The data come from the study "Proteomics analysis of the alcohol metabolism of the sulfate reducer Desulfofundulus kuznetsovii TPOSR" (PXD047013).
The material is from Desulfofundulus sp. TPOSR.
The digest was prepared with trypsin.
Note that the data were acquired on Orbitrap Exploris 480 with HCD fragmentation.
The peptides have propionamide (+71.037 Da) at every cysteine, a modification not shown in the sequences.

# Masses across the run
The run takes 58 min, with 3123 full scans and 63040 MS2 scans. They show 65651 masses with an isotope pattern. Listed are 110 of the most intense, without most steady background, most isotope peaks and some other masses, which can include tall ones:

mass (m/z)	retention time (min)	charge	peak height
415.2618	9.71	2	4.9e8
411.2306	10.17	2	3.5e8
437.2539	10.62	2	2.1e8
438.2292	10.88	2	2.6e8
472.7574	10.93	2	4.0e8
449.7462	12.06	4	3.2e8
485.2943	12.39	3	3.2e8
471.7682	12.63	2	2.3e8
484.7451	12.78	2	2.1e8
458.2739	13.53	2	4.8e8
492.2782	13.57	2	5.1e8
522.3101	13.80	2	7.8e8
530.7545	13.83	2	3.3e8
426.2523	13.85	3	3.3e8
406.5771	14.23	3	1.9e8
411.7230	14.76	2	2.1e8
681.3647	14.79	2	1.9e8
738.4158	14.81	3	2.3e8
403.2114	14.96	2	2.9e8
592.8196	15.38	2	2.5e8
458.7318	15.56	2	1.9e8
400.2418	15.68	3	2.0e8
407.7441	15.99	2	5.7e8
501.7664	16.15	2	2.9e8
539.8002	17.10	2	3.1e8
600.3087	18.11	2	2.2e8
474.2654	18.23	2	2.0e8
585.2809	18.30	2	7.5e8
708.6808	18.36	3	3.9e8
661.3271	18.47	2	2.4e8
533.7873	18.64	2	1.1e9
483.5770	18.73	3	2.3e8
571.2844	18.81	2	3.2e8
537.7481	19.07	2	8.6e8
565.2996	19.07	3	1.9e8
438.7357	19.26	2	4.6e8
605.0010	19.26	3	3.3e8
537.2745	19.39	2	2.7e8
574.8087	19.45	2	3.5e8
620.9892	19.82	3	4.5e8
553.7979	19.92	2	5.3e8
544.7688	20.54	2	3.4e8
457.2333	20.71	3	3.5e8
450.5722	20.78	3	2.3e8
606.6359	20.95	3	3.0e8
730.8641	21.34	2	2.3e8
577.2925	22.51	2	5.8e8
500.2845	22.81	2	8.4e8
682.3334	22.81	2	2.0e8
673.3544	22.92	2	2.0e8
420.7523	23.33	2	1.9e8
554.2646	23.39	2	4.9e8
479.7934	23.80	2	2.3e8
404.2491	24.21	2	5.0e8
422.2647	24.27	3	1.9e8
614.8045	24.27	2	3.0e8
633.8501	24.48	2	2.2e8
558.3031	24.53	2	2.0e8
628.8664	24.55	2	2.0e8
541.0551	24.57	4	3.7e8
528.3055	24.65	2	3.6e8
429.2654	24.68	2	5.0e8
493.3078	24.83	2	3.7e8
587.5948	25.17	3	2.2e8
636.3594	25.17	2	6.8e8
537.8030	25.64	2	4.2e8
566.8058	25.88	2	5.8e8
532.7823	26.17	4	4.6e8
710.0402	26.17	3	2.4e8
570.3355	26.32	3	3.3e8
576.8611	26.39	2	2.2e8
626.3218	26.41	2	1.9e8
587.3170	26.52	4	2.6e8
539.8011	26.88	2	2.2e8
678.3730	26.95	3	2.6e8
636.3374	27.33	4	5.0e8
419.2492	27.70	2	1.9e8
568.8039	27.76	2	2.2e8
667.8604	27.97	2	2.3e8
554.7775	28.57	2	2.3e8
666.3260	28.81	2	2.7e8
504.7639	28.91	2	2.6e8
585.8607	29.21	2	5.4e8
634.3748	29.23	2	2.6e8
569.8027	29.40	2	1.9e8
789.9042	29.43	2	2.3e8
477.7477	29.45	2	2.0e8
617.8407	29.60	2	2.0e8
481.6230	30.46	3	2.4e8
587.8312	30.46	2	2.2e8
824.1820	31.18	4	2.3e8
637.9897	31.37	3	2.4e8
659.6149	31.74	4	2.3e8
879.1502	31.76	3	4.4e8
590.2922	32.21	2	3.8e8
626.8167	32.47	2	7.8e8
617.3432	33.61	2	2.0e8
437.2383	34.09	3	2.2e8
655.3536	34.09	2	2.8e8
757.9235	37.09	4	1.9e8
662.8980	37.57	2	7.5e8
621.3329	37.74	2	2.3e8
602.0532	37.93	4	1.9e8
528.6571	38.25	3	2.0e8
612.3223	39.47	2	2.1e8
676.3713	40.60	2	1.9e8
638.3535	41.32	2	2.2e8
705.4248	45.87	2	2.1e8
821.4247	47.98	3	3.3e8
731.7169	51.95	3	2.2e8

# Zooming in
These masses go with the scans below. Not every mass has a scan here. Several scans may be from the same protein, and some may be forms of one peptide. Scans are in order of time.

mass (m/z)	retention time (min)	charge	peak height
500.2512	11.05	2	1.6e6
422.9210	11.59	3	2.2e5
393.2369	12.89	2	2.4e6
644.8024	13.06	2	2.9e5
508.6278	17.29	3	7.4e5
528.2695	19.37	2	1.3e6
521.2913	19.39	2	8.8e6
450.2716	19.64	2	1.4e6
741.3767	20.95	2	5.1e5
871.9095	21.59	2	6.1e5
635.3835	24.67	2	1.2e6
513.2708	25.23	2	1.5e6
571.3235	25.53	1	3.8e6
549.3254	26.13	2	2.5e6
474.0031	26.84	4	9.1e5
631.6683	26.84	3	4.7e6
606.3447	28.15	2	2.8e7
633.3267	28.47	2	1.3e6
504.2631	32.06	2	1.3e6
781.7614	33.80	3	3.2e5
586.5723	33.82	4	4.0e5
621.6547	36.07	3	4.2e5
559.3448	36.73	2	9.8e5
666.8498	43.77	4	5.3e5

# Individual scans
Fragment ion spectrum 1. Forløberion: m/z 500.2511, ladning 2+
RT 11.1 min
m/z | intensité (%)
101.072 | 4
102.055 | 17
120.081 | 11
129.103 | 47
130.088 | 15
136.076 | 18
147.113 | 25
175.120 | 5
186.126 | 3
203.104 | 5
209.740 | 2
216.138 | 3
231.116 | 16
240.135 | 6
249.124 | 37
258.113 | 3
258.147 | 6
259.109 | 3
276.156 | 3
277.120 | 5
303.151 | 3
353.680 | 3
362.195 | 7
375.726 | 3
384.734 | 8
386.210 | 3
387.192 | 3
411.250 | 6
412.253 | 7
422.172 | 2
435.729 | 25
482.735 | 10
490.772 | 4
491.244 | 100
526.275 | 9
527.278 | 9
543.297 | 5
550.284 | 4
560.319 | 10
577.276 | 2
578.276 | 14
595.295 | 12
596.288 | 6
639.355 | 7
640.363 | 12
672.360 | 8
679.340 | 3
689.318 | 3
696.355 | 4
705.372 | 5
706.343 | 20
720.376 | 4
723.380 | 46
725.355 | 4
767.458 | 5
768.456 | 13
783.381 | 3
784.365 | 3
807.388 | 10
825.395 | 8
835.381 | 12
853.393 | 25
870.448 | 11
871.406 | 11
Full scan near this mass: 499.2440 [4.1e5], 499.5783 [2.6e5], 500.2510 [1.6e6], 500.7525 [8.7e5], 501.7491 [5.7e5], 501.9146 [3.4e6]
Ions assigned: 101.072 (imm. Q), 102.055 (a1), 120.081 (imm. F), 129.103 (y1-H2O), 130.088 (y1-NH3), 136.076 (imm. Y), 147.113 (y1), 249.124 (a2), 258.147 (y2-H2O), 259.109 (b2-H2O), 276.156 (y2), 277.120 (b2), 353.680 (y5-NH3++), 362.195 (y5++), 386.210 (y3-H2O), 387.192 (y3-NH3), 422.172 (b3-H2O), 435.729 (y6++), 491.244 (precursor-H2O++), 543.297 (y4-NH3), 560.319 (y4), 577.276 (YRQE internal), 578.276 (b4-H2O), 596.288 (b4), 705.372 (y5-H2O), 706.343 (b5-H2O), 723.380 (y5), 825.395 (a6), 835.381 (b6-H2O), 853.393 (b6), 870.448 (y6)
Best hit: EFYRQEK
Probability: 90%
Protein: N-acetyl-gamma-glutamyl-phosphate reductase (argC, A0A1M6J209, Desulfofundulus thermosubterraneus)

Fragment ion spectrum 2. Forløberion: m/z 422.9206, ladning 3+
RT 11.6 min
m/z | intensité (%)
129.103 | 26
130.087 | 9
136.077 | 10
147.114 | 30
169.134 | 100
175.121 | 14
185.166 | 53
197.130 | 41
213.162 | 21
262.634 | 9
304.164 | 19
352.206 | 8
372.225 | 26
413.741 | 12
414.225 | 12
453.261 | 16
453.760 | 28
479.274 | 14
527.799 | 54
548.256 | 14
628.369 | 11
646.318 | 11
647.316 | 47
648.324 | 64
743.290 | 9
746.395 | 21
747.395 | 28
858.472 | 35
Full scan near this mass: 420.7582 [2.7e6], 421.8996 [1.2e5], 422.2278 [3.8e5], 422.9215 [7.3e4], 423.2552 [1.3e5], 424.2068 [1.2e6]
Ions assigned: 129.103 (y1-H2O), 130.087 (y1-NH3), 147.114 (y1), 185.166 (a2), 213.162 (b2), 352.206 (y9+++), 372.225 (y3), 479.274 (y8++), 527.799 (y9++), 858.472 (y7)
Best hit: LVPVTEKQPQK
Probability: 95%
Protein: ATP-binding protein (GFC01_16090, A0A6N7IUJ3, Desulfofundulus thermobenzoicus)

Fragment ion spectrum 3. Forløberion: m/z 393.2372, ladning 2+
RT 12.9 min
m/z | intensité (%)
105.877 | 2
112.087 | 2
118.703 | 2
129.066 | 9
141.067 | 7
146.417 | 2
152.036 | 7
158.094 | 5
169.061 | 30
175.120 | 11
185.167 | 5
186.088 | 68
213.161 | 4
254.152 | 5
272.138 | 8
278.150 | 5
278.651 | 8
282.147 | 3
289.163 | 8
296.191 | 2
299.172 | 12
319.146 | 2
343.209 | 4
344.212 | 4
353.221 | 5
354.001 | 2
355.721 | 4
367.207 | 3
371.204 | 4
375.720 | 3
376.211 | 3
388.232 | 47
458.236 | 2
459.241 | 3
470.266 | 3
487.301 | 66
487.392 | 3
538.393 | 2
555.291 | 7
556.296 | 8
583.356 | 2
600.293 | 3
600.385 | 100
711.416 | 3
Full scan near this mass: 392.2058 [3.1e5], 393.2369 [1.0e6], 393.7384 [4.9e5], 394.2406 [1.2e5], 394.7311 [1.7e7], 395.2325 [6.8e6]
Ions assigned: 112.087 (imm. R-NH3), 158.094 (a2), 169.061 (b2-NH3), 175.120 (y1), 185.167 (LV-CO internal), 186.088 (b2), 213.161 (LV internal), 272.138 (y2-NH3), 282.147 (b3-NH3), 289.163 (y2), 299.172 (b3), 371.204 (y3-NH3), 388.232 (y3), 487.301 (y4), 583.356 (y5-NH3), 600.385 (y5), 711.416 (y6-NH3)
Best hit: GQLVVNR
Probability: 99%
Protein: NADPH-dependent glutamate synthase beta chain (SAMN02745219_00284, A0A1M6B2G6, Desulfofundulus thermosubterraneus)

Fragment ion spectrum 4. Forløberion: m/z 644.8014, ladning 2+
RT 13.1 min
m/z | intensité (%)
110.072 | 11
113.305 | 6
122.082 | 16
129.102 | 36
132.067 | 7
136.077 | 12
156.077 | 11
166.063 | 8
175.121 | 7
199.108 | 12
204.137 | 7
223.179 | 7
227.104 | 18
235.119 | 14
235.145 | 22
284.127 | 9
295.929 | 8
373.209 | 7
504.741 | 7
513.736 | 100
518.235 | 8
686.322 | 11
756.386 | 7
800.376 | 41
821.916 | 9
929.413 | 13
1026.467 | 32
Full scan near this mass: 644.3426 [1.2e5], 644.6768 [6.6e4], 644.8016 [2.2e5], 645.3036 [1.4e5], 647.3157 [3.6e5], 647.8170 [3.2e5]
Ions assigned: 136.077 (imm. Y), 175.121 (y1), 199.108 (PE-CO internal), 227.104 (PE internal), 235.145 (a2), 284.127 (PEG internal), 504.741 (y12-H2O++), 513.736 (y12++), 518.235 (y6), 686.322 (y8), 800.376 (y10), 929.413 (y11), 1026.467 (y12)
Best hit: YVPEGGPAGGDGGR
Probability: 90%
Protein: GTPase Obg (obg, A0A1M6FI30, Desulfofundulus thermosubterraneus)

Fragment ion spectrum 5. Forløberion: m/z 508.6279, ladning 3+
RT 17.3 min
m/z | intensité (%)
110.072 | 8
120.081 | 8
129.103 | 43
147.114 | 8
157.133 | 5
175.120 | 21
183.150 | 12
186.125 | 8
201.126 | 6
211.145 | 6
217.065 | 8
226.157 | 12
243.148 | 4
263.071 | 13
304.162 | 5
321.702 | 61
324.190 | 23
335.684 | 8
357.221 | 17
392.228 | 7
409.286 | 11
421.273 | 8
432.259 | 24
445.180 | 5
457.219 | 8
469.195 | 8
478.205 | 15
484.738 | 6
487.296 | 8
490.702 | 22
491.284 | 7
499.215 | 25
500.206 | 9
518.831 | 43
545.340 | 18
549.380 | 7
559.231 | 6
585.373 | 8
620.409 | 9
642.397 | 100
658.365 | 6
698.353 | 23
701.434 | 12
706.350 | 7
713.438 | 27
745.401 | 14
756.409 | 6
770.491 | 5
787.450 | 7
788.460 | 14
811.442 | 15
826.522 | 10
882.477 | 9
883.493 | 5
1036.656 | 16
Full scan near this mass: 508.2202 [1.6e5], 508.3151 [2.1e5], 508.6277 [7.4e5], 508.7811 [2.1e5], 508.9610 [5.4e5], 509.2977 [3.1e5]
Ions assigned: 175.120 (y1), 183.150 (PI-CO internal), 211.145 (PI internal), 226.157 (PK internal), 263.071 (b2), 304.162 (y2), 321.702 (y5++), 357.221 (y6++), 421.273 (y11+++), 432.259 (y3), 487.296 (precursor-CH4SO+++), 518.831 (y9++), 545.340 (y4), 549.380 (PKPIL internal), 642.397 (y5), 698.353 (b6), 713.438 (y6), 811.442 (b7), 826.522 (y7), 882.477 (b8), 1036.656 (y9)
Best hit: M[Oxidation]DPKPILAPIKER
Probability: 99%
Protein: Flagellar M-ring protein (SAMN02745219_01587, A0A1M6FXM6, Desulfofundulus thermosubterraneus)

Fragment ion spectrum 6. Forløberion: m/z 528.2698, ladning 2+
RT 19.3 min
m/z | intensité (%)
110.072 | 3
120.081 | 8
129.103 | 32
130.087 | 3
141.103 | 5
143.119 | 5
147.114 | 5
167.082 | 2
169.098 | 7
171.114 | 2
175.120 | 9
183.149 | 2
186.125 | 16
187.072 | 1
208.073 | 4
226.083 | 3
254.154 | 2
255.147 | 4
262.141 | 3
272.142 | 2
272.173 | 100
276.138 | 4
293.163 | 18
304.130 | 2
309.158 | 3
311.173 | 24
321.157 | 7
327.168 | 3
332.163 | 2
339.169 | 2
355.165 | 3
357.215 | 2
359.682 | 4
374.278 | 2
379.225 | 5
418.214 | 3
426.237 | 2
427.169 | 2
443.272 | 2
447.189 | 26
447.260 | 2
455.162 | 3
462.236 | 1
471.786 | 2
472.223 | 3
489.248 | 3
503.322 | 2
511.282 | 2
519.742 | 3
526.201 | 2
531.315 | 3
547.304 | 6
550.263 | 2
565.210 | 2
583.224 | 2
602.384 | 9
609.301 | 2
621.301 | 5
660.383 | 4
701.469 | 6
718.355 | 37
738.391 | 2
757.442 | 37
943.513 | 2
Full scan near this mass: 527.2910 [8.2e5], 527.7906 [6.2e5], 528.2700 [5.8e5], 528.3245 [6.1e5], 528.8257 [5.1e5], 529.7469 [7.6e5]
Ions assigned: none made
Best hit: unknown

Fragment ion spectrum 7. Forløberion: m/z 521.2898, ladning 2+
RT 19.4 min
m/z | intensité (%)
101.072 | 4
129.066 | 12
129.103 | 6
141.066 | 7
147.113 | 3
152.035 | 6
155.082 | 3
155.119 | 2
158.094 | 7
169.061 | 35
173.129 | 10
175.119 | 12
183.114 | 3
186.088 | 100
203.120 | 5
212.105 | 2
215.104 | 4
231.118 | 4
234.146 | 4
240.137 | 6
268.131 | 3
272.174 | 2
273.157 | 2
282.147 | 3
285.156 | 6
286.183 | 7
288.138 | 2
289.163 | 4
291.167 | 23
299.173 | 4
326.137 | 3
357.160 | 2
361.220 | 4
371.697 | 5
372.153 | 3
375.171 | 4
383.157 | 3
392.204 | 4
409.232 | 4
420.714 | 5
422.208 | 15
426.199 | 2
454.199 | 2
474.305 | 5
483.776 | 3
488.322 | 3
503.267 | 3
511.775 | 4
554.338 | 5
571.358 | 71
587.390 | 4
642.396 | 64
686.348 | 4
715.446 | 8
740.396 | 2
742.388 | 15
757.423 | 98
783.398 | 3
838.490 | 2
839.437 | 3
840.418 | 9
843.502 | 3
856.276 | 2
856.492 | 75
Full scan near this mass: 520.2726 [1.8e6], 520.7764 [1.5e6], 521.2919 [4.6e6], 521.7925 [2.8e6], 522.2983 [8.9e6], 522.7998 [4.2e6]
Ions assigned: 101.072 (imm. Q), 158.094 (a2), 169.061 (b2-NH3), 175.119 (y1), 186.088 (b2), 215.104 (VD internal), 268.131 (b3-NH3), 285.156 (b3), 286.183 (y5++), 361.220 (y3), 383.157 (b4-NH3), 454.199 (b5-NH3), 474.305 (y4), 483.776 (y9-H2O++), 571.358 (y5), 642.396 (y6), 740.396 (y7-NH3), 757.423 (y7), 856.492 (y8)
Best hit: GQVDAPLSVR
Probability: 99%
Protein: NADPH-dependent glutamate synthase beta chain (SAMN02745219_00284, A0A1M6B2G6, Desulfofundulus thermosubterraneus)

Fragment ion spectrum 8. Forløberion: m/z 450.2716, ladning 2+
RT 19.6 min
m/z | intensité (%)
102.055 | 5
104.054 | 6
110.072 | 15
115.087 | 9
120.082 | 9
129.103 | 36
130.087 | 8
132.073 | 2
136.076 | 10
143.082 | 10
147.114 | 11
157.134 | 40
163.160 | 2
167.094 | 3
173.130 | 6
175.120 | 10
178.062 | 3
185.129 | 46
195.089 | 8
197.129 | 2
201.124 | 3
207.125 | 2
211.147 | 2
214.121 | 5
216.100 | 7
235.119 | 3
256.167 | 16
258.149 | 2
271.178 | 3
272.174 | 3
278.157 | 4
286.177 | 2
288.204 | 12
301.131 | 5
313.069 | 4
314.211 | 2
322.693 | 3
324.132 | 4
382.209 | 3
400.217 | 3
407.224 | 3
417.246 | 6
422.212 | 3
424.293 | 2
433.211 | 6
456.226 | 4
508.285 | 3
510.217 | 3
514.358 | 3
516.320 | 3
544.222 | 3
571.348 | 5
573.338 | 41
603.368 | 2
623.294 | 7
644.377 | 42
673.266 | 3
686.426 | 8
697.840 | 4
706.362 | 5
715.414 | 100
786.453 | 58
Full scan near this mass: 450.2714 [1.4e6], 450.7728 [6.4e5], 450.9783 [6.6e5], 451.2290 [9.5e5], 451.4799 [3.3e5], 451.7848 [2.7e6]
Ions assigned: 102.055 (imm. E), 115.087 (AA-CO internal), 143.082 (AA internal), 157.134 (a2), 175.120 (y1), 185.129 (b2), 214.121 (AAA internal), 256.167 (b3), 271.178 (y2-NH3), 288.204 (y2), 322.693 (y6++), 400.217 (y3-NH3), 417.246 (y3), 516.320 (y4), 573.338 (y5), 644.377 (y6), 715.414 (y7), 786.453 (y8)
Best hit: IAAAGVEIR
Probability: 99%
Protein: NADPH-dependent glutamate synthase beta chain (SAMN02745219_00284, A0A1M6B2G6, Desulfofundulus thermosubterraneus)

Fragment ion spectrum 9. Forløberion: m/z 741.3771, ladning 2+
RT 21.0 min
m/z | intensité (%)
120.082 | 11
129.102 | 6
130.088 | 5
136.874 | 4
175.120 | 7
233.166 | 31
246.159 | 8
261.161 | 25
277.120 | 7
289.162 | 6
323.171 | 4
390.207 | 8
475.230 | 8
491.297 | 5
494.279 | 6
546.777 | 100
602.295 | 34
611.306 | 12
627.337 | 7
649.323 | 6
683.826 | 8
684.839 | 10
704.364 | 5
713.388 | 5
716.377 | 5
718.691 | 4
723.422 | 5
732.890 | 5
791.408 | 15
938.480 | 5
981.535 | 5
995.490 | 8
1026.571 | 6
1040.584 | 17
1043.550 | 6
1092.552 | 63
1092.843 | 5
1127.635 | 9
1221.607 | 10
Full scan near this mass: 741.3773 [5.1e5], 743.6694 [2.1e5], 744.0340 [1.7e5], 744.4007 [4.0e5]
Ions assigned: 120.082 (imm. F), 175.120 (y1), 233.166 (a2), 261.161 (b2), 277.120 (FE internal), 289.162 (y2), 390.207 (b3), 475.230 (y4), 546.777 (y10++), 602.295 (y11-H2O++), 611.306 (y11++), 684.839 (y12++), 704.364 (y6), 791.408 (y7), 938.480 (y8), 995.490 (y9), 1092.552 (y10), 1221.607 (y11)
Best hit: IFEPGFSTKGENR
Probability: 99%
Protein: histidine kinase (SAMN02745219_00273, A0A1M6B1D6, Desulfofundulus thermosubterraneus)

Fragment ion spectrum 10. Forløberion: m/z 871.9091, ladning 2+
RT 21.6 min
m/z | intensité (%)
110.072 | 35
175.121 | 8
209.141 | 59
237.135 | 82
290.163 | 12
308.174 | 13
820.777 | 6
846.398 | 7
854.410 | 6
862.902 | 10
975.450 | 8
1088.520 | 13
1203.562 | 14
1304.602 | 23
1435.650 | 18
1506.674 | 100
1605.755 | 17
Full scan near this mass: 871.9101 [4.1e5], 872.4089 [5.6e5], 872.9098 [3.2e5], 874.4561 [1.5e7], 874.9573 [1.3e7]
Ions assigned: 110.072 (imm. H), 175.121 (y1), 209.141 (a2), 237.135 (b2), 290.163 (b3-H2O), 308.174 (b3), 846.398 (y7), 862.902 (precursor-H2O++), 975.450 (y8), 1088.520 (y9), 1203.562 (y10), 1304.602 (y11), 1435.650 (y12), 1506.674 (y13), 1605.755 (y14)
Best hit: HVAMTDLENEEAVER
Probability: 99%
Protein: GTPase Obg (obg, A0A1M6FI30, Desulfofundulus thermosubterraneus)

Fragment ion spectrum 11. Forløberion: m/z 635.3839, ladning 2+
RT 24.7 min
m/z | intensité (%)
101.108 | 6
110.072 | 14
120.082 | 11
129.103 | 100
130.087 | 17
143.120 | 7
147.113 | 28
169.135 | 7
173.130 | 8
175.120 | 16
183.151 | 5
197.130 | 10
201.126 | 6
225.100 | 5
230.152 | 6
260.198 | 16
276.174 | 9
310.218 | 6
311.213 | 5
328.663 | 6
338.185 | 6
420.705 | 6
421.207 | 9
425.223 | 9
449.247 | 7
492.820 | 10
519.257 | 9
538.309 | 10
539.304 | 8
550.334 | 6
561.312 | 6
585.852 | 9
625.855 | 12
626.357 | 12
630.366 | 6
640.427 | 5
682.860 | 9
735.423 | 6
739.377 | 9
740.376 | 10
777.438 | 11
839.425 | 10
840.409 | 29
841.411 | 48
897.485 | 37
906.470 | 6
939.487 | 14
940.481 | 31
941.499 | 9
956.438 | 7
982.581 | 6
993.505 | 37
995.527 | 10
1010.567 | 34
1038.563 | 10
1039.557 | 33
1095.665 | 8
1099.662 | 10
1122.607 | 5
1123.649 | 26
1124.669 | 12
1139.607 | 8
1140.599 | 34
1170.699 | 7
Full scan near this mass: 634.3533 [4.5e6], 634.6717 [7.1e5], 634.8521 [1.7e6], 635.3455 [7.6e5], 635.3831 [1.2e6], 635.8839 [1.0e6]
Ions assigned: 101.108 (imm. K), 129.103 (y1-H2O), 130.087 (y1-NH3), 143.120 (a2), 147.113 (y1), 260.198 (y2), 449.247 (b8++), 492.820 (y8++), 550.334 (y9++), 585.852 (y10++), 897.485 (b8), 982.581 (a9), 1010.567 (b9), 1095.665 (a10), 1099.662 (y9), 1123.649 (b10), 1170.699 (y10)
Best hit: VADNVRIEILK
Probability: 90%
Protein: Preprotein translocase subunit YajC (SAMN02745219_01929, A0A1M6H7J4, Desulfofundulus thermosubterraneus)

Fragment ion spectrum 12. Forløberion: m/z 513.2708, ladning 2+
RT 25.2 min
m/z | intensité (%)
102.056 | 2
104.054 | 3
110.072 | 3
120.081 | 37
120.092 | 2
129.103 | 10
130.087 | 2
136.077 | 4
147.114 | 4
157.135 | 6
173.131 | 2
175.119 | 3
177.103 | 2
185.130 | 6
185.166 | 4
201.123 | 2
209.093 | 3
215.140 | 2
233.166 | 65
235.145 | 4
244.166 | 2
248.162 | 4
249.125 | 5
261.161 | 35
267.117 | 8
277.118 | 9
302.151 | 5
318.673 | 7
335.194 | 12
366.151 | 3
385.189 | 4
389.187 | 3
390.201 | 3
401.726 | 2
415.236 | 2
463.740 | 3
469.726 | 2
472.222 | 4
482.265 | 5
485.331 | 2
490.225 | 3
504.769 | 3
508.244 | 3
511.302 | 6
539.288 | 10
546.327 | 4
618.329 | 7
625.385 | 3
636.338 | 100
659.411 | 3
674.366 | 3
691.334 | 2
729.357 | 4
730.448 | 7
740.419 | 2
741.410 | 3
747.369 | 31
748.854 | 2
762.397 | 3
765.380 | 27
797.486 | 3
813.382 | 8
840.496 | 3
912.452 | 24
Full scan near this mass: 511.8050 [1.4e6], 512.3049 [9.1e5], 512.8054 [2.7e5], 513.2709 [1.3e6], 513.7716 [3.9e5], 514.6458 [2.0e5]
Relative to scan 9, this peptide measures about 456.21 Da lighter. Recurring here: that scan's b2 and b3. Shifted by that mass, divided by the ion's charge: that scan's y7 to 335.194 (y3 here), y8 to 482.265 (y4 here), y9 to 539.288 (y5 here), y10 to 636.338 (y6 here), y10++ to 318.673 (y6++ here).
Ions assigned: 102.056 (imm. E), 120.081 (imm. F), 129.103 (y1-H2O), 130.087 (y1-NH3), 147.114 (y1), 233.166 (a2), 248.162 (y2), 249.125 (FE-CO internal), 261.161 (b2), 277.118 (FE internal), 302.151 (PGF internal), 318.673 (y6++), 335.194 (y3), 389.187 (PGFS internal), 390.201 (b3), 482.265 (y4), 539.288 (y5), 618.329 (y6-H2O), 636.338 (y6), 747.369 (y7-H2O), 765.380 (y7), 912.452 (y8)
Best hit: IFEPGFSTK
Probability: 99%
Protein: histidine kinase (SAMN02745219_00273, A0A1M6B1D6, Desulfofundulus thermosubterraneus)

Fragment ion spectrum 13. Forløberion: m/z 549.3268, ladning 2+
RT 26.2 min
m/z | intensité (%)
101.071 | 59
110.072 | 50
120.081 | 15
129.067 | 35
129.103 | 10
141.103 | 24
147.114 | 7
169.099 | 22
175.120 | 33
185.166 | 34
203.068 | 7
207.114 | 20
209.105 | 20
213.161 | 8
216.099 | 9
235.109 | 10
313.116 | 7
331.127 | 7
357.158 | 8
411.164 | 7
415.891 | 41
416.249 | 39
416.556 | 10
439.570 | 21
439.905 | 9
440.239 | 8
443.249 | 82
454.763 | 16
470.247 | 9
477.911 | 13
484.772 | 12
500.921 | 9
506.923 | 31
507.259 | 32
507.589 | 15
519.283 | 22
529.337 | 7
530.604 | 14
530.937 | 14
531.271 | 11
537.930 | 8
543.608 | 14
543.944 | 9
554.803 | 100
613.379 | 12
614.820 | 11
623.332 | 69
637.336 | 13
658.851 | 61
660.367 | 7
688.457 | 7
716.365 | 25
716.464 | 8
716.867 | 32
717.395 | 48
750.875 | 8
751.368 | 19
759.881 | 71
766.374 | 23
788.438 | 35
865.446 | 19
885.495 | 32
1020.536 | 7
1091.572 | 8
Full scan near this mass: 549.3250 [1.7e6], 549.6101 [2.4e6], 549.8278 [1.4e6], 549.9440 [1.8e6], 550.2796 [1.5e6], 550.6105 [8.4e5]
Ions assigned: 129.103 (y1-H2O), 147.114 (y1), 185.166 (a2), 213.161 (b2), 357.158 (PAGM internal), 416.249 (y4), 443.249 (y9++), 470.247 (PAGML internal), 529.337 (y5), 660.367 (y6), 717.395 (y7), 788.438 (y8), 885.495 (y9)
Best hit: VLPAGMLPATK
Probability: 99%
Protein: N-acetyl-gamma-glutamyl-phosphate reductase (argC, A0A1M6J209, Desulfofundulus thermosubterraneus)

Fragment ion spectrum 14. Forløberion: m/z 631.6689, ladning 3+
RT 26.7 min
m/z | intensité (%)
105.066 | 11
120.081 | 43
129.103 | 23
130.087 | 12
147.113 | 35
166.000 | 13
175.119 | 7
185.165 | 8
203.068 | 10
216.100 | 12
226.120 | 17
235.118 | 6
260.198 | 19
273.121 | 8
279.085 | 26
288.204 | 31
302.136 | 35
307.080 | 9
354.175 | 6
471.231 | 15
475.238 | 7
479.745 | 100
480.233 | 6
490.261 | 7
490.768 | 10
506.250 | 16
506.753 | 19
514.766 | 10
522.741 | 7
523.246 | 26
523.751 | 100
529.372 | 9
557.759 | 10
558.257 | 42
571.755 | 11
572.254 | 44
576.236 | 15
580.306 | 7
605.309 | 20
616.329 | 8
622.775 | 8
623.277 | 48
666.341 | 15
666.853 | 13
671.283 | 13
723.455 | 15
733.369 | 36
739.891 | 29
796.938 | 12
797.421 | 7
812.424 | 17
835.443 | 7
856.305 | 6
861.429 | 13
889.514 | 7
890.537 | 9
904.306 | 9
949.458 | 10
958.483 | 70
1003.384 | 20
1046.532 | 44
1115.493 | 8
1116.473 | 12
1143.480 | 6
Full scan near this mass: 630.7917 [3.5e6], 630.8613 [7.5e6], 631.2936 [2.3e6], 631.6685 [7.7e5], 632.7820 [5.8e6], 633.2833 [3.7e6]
Ions assigned: 120.081 (imm. F), 175.119 (y1), 203.068 (b2), 302.136 (b3), 475.238 (y9++), 580.306 (y11++), 666.341 (y13++), 739.891 (y14++), 812.424 (y8), 1046.532 (y10)
Best hit: SDVIFTALPHGHAMAVAR
Probability: 99%
Protein: N-acetyl-gamma-glutamyl-phosphate reductase (argC, A0A1M6J209, Desulfofundulus thermosubterraneus)

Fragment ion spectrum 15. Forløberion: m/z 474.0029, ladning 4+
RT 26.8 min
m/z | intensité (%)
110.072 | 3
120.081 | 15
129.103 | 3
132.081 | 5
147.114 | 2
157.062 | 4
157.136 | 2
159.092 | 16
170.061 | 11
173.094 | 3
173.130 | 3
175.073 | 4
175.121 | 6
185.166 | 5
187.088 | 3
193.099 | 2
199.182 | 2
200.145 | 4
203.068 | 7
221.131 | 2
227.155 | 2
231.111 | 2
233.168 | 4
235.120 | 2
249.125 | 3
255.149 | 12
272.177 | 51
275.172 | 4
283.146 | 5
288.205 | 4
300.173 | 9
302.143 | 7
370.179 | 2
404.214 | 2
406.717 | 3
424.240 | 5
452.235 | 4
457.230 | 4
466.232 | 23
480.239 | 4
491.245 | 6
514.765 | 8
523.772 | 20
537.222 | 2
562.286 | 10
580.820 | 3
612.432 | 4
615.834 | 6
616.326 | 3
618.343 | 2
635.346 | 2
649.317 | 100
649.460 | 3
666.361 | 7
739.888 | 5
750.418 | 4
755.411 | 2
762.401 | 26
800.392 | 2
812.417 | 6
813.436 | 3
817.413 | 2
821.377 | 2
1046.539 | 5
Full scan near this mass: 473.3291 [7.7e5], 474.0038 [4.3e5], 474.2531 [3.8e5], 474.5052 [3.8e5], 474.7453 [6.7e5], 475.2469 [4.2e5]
The same neutral mass as scan 14, in a different charge state and at about the same time. The peaks in common include that scan's b2, y1, y8, y10 and y14++.
Ions assigned: 110.072 (imm. H), 120.081 (imm. F), 175.073 (a2), 175.121 (y1), 203.068 (b2), 406.717 (y8++), 523.772 (y10++), 562.286 (b5), 615.834 (y12++), 618.343 (y6), 666.361 (y13++), 739.888 (y14++), 755.411 (y7), 812.417 (y8), 1046.539 (y10)
Best hit: SDVIFTALPHGHAMAVAR
Probability: 99%
Protein: N-acetyl-gamma-glutamyl-phosphate reductase (argC, A0A1M6J209, Desulfofundulus thermosubterraneus)

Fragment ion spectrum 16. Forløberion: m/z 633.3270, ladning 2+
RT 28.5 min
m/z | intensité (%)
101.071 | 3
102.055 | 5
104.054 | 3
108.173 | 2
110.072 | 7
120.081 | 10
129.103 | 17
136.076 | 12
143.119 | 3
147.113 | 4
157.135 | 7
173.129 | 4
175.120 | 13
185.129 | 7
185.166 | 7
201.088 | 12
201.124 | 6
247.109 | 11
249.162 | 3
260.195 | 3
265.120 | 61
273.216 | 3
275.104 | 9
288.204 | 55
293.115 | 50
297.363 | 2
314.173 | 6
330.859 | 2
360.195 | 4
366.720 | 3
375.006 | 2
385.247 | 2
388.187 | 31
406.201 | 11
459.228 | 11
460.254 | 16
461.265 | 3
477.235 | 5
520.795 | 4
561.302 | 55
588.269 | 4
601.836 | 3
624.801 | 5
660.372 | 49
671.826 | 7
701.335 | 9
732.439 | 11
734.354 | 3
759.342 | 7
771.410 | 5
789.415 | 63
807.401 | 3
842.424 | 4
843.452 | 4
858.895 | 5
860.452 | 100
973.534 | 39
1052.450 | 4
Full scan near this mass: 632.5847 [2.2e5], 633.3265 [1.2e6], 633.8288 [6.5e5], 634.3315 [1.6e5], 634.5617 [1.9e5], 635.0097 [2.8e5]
Ions assigned: 102.055 (a1), 136.076 (imm. Y), 157.135 (LA-CO internal), 173.129 (VT-CO internal), 175.120 (y1), 185.129 (LA internal), 201.088 (AE internal), 201.124 (VT internal), 265.120 (a2), 275.104 (b2-H2O), 288.204 (y2), 293.115 (b2), 314.173 (LAE internal), 388.187 (b3-H2O), 406.201 (b3), 459.228 (b4-H2O), 460.254 (y4), 477.235 (b4), 561.302 (y5), 588.269 (b5-H2O), 660.372 (y6), 771.410 (y7-H2O), 789.415 (y7), 860.452 (y8), 973.534 (y9)
Best hit: EYLAEVTGDIR
Probability: 99%
Protein: histidine kinase (SAMN02745219_00273, A0A1M6B1D6, Desulfofundulus thermosubterraneus)

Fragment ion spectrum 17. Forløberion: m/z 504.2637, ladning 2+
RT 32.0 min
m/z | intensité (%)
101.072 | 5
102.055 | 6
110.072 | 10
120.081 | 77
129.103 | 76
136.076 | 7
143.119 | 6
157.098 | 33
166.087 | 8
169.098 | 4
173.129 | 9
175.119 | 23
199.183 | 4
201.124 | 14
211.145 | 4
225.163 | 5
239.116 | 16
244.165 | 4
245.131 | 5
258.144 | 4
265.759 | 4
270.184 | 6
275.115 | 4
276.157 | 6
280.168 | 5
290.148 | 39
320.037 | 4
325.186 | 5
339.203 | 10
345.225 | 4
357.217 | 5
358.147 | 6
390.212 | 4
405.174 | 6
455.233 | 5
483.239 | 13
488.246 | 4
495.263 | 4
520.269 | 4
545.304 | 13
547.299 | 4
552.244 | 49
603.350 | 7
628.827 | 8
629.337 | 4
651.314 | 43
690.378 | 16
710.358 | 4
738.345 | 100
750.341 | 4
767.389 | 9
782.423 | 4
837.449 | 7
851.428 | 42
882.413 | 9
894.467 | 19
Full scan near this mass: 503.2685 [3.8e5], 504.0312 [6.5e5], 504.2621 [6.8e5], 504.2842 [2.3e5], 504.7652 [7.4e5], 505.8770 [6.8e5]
Ions assigned: 120.081 (imm. F), 129.103 (a2), 157.098 (b2), 173.129 (LS-CO internal), 175.119 (y1), 201.124 (LS internal), 270.184 (b3), 290.148 (y2), 339.203 (b4-H2O), 357.217 (b4), 405.174 (y3), 495.263 (precursor-H2O++), 552.244 (y4), 603.350 (b6), 651.314 (y5), 738.345 (y6), 851.428 (y7)
Best hit: GVLSVFDDR
Probability: 99%
Protein: NADPH-dependent glutamate synthase beta chain (SAMN02745219_00284, A0A1M6B2G6, Desulfofundulus thermosubterraneus)

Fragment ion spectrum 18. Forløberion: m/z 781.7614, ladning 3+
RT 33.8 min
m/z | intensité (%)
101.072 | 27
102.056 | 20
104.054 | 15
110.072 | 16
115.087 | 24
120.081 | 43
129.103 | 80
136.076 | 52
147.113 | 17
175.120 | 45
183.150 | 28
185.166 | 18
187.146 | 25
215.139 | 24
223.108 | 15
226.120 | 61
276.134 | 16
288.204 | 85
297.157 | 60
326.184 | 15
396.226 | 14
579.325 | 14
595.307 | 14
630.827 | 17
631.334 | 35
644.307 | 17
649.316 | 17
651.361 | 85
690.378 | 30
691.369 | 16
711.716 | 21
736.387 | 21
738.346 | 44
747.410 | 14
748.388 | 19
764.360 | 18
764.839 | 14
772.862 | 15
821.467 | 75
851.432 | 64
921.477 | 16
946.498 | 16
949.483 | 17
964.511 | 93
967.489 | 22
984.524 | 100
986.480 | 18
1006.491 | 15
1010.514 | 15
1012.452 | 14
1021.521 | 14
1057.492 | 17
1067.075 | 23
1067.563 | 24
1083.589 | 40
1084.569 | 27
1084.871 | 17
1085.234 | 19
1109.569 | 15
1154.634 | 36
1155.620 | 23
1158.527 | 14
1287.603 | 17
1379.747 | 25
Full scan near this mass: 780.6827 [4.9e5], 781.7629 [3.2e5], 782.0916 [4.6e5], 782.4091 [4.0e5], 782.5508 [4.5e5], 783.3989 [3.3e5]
Ions assigned: 101.072 (imm. Q), 102.056 (imm. E), 110.072 (imm. H), 136.076 (imm. Y), 175.120 (y1), 226.120 (PQ internal), 297.157 (PQA internal), 326.184 (y5++), 396.226 (PQAV internal), 630.827 (b12++), 651.361 (y5), 690.378 (y12++), 738.346 (b7), 747.410 (y6-NH3), 821.467 (y7), 851.432 (b8), 946.498 (b9-H2O), 964.511 (b9), 967.489 (y8-NH3), 984.524 (y8), 1083.589 (y9), 1154.634 (y10), 1379.747 (y12)
Best hit: VEHTAAELLPQAVYGLPEIHR
Probability: 90%
Protein: N-acetyl-gamma-glutamyl-phosphate reductase (argC, A0A1M6J209, Desulfofundulus thermosubterraneus)

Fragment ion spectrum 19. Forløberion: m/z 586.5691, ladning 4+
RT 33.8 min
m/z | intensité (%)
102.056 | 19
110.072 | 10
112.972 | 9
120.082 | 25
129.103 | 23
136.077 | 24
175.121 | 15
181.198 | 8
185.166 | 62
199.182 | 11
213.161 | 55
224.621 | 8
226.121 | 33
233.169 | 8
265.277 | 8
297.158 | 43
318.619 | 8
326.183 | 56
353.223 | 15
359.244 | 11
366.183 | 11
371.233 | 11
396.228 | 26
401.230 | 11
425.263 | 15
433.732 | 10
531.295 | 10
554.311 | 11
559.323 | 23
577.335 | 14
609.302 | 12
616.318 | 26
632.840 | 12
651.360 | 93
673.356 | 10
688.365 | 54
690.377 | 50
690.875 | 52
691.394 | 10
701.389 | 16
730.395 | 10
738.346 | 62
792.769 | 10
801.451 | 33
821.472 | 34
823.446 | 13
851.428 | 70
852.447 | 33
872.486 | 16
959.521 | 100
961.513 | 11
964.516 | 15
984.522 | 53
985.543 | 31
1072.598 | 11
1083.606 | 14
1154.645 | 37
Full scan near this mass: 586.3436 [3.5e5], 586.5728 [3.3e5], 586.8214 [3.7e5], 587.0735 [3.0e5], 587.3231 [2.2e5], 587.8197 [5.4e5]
Same neutral mass as scan 18, at another charge and at about the same time. The peaks in common include scan 18's y1, y5, y5++, y7, y8, y9, y10 and y12++.
Ions assigned: 102.056 (imm. E), 110.072 (imm. H), 136.077 (imm. Y), 175.121 (y1), 226.121 (PQ internal), 297.158 (PQA internal), 326.183 (y5++), 366.183 (b3), 396.228 (PQAV internal), 425.263 (y3), 531.295 (b10++), 554.311 (y4), 609.302 (b6), 632.840 (y11-H2O++), 651.360 (y5), 690.377 (y12++), 690.875 (y12++ iso1), 738.346 (b7), 821.472 (y7), 851.428 (b8), 964.516 (b9), 984.522 (y8), 1083.606 (y9), 1154.645 (y10)
Best hit: VEHTAAELLPQAVYGLPEIHR
Probability: 99%
Protein: N-acetyl-gamma-glutamyl-phosphate reductase (argC, A0A1M6J209, Desulfofundulus thermosubterraneus)

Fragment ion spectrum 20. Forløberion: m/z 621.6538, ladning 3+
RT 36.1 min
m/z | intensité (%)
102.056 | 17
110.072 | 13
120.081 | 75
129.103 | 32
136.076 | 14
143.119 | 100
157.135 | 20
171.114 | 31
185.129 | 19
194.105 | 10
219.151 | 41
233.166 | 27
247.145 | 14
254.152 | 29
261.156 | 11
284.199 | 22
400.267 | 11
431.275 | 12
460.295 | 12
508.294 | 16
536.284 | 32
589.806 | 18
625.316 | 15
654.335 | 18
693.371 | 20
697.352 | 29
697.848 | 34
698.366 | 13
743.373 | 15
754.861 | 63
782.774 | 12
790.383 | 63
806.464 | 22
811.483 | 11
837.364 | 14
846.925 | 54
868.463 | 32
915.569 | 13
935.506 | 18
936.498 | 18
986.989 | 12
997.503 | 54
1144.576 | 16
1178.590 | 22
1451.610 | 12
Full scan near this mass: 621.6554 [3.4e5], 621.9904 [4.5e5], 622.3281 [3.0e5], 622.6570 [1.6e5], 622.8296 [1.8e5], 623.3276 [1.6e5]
Ions assigned: 102.056 (imm. E), 120.081 (imm. F), 129.103 (y1-H2O), 143.119 (a2), 157.135 (LA-CO internal), 171.114 (b2), 185.129 (LA internal), 284.199 (b3), 431.275 (y3), 589.806 (y9++), 625.316 (y10++), 693.371 (y5), 697.352 (y12++), 697.848 (y12++ iso1), 754.861 (y13++), 790.383 (y14++), 806.464 (y6), 846.925 (y15++), 935.506 (y7), 1178.590 (y9)
Best hit: GILADSGAGWELFDRQK
Probability: 99%
Protein: Flagellar M-ring protein (SAMN02745219_01587, A0A1M6FXM6, Desulfofundulus thermosubterraneus)

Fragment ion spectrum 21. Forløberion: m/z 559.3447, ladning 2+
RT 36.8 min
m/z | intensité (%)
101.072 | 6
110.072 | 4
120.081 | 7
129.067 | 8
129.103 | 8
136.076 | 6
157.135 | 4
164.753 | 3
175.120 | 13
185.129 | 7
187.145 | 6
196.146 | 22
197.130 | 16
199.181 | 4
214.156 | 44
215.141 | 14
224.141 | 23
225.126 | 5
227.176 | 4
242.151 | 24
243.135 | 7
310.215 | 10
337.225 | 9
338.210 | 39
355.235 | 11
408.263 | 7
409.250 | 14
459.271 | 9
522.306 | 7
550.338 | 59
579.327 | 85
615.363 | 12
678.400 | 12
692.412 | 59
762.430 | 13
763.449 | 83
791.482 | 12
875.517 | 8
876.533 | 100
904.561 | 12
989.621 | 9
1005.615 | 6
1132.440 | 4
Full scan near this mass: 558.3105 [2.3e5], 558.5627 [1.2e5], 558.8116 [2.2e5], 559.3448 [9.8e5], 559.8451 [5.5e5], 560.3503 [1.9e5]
Ions assigned: none made
Best hit: no confident match

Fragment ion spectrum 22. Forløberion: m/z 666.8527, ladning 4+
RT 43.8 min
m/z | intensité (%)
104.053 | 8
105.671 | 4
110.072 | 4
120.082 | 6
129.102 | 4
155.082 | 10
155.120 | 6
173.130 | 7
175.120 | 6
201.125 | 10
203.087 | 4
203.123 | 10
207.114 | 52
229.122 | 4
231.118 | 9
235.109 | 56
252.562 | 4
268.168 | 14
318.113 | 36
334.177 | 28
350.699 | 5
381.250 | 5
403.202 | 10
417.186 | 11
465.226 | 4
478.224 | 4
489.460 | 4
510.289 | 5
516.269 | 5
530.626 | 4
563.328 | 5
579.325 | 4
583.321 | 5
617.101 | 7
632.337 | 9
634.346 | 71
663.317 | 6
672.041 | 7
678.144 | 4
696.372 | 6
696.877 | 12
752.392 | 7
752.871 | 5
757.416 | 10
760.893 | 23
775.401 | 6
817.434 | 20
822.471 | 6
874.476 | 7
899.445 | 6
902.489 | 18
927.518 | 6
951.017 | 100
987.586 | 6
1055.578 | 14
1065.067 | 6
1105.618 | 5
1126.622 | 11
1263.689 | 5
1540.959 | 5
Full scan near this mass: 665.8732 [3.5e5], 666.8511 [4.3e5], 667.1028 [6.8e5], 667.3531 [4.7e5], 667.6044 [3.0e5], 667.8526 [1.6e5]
Ions assigned: 104.053 (imm. M), 110.072 (imm. H), 120.082 (imm. F), 155.082 (PG internal), 175.120 (y1), 203.087 (MA internal), 203.123 (VM-CO internal), 207.114 (a2), 231.118 (VM internal), 235.109 (b2), 268.168 (IPG internal), 318.113 (MAD internal), 334.177 (b3), 350.699 (y5++), 381.250 (IPGL internal), 563.328 (y4), 632.337 (y12++), 634.346 (y19+++), 672.041 (y20+++), 696.372 (y14++), 757.416 (y6), 760.893 (y15++), 817.434 (y16++), 902.489 (y18++), 927.518 (y8), 951.017 (y19++), 1055.578 (y10), 1065.067 (y21++), 1126.622 (y11), 1263.689 (y12)
Best hit: SFVMADIPGLIEGAHAGAGLGHQFLR
Probability: 99%
Protein: GTPase Obg (obg, A0A1M6FI30, Desulfofundulus thermosubterraneus)

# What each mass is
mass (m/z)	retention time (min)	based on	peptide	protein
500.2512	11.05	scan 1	EFYRQEK	argC
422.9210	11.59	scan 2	LVPVTEKQPQK	ATP-binding protein (A0A6N7IUJ3)
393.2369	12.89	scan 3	GQLVVNR	NADPH-dependent glutamate synthase beta chain (A0A1M6B2G6)
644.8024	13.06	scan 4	YVPEGGPAGGDGGR	obg
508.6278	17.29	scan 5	M[Oxidation]DPKPILAPIKER	Flagellar M-ring protein (A0A1M6FXM6)
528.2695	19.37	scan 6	unlabelled	-
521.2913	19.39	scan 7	GQVDAPLSVR	NADPH-dependent glutamate synthase beta chain (A0A1M6B2G6)
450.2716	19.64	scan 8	IAAAGVEIR	NADPH-dependent glutamate synthase beta chain (A0A1M6B2G6)
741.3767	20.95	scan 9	IFEPGFSTKGENR	histidine kinase (A0A1M6B1D6)
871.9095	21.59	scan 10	HVAMTDLENEEAVER	obg
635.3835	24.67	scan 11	VADNVRIEILK	Preprotein translocase subunit YajC (A0A1M6H7J4)
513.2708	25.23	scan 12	IFEPGFSTK	histidine kinase (A0A1M6B1D6)
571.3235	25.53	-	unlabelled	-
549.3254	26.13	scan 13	VLPAGMLPATK	argC
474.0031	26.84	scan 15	SDVIFTALPHGHAMAVAR	argC
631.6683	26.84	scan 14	SDVIFTALPHGHAMAVAR	argC
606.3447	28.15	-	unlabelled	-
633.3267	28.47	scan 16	EYLAEVTGDIR	histidine kinase (A0A1M6B1D6)
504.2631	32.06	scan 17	GVLSVFDDR	NADPH-dependent glutamate synthase beta chain (A0A1M6B2G6)
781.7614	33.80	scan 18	VEHTAAELLPQAVYGLPEIHR	argC
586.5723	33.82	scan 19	VEHTAAELLPQAVYGLPEIHR	argC
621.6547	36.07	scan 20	GILADSGAGWELFDRQK	Flagellar M-ring protein (A0A1M6FXM6)
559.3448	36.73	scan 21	unlabelled	-
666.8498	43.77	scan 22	SFVMADIPGLIEGAHAGAGLGHQFLR	obg

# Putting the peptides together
- Scans 1, 13, 14, 15, 18 and 19: 4 peptides of N-acetyl-gamma-glutamyl-phosphate reductase (argC, A0A1M6J209, Desulfofundulus thermosubterraneus). These scans cover residues 75-92, 122-142, 271-277 and 281-291 of its 352 residues.
- Scans 3, 7, 8 and 17: 4 peptides of NADPH-dependent glutamate synthase beta chain (SAMN02745219_00284, A0A1M6B2G6, Desulfofundulus thermosubterraneus). These scans cover residues 62-71, 157-165, 305-313 and 357-363 of its 678 residues.
- Scans 4, 10 and 22: 3 peptides of GTPase Obg (obg, A0A1M6FI30, Desulfofundulus thermosubterraneus). These scans cover residues 38-51, 218-243 and 382-396 of its 432 residues.
- Scans 5 and 20: 2 peptides of Flagellar M-ring protein (SAMN02745219_01587, A0A1M6FXM6, Desulfofundulus thermosubterraneus). These scans cover residues 1-13 and 101-117 of its 511 residues.
- Scans 9, 12 and 16: 3 peptides of histidine kinase (SAMN02745219_00273, A0A1M6B1D6, Desulfofundulus thermosubterraneus). These scans cover residues 117-127 and 231-243 of its 281 residues.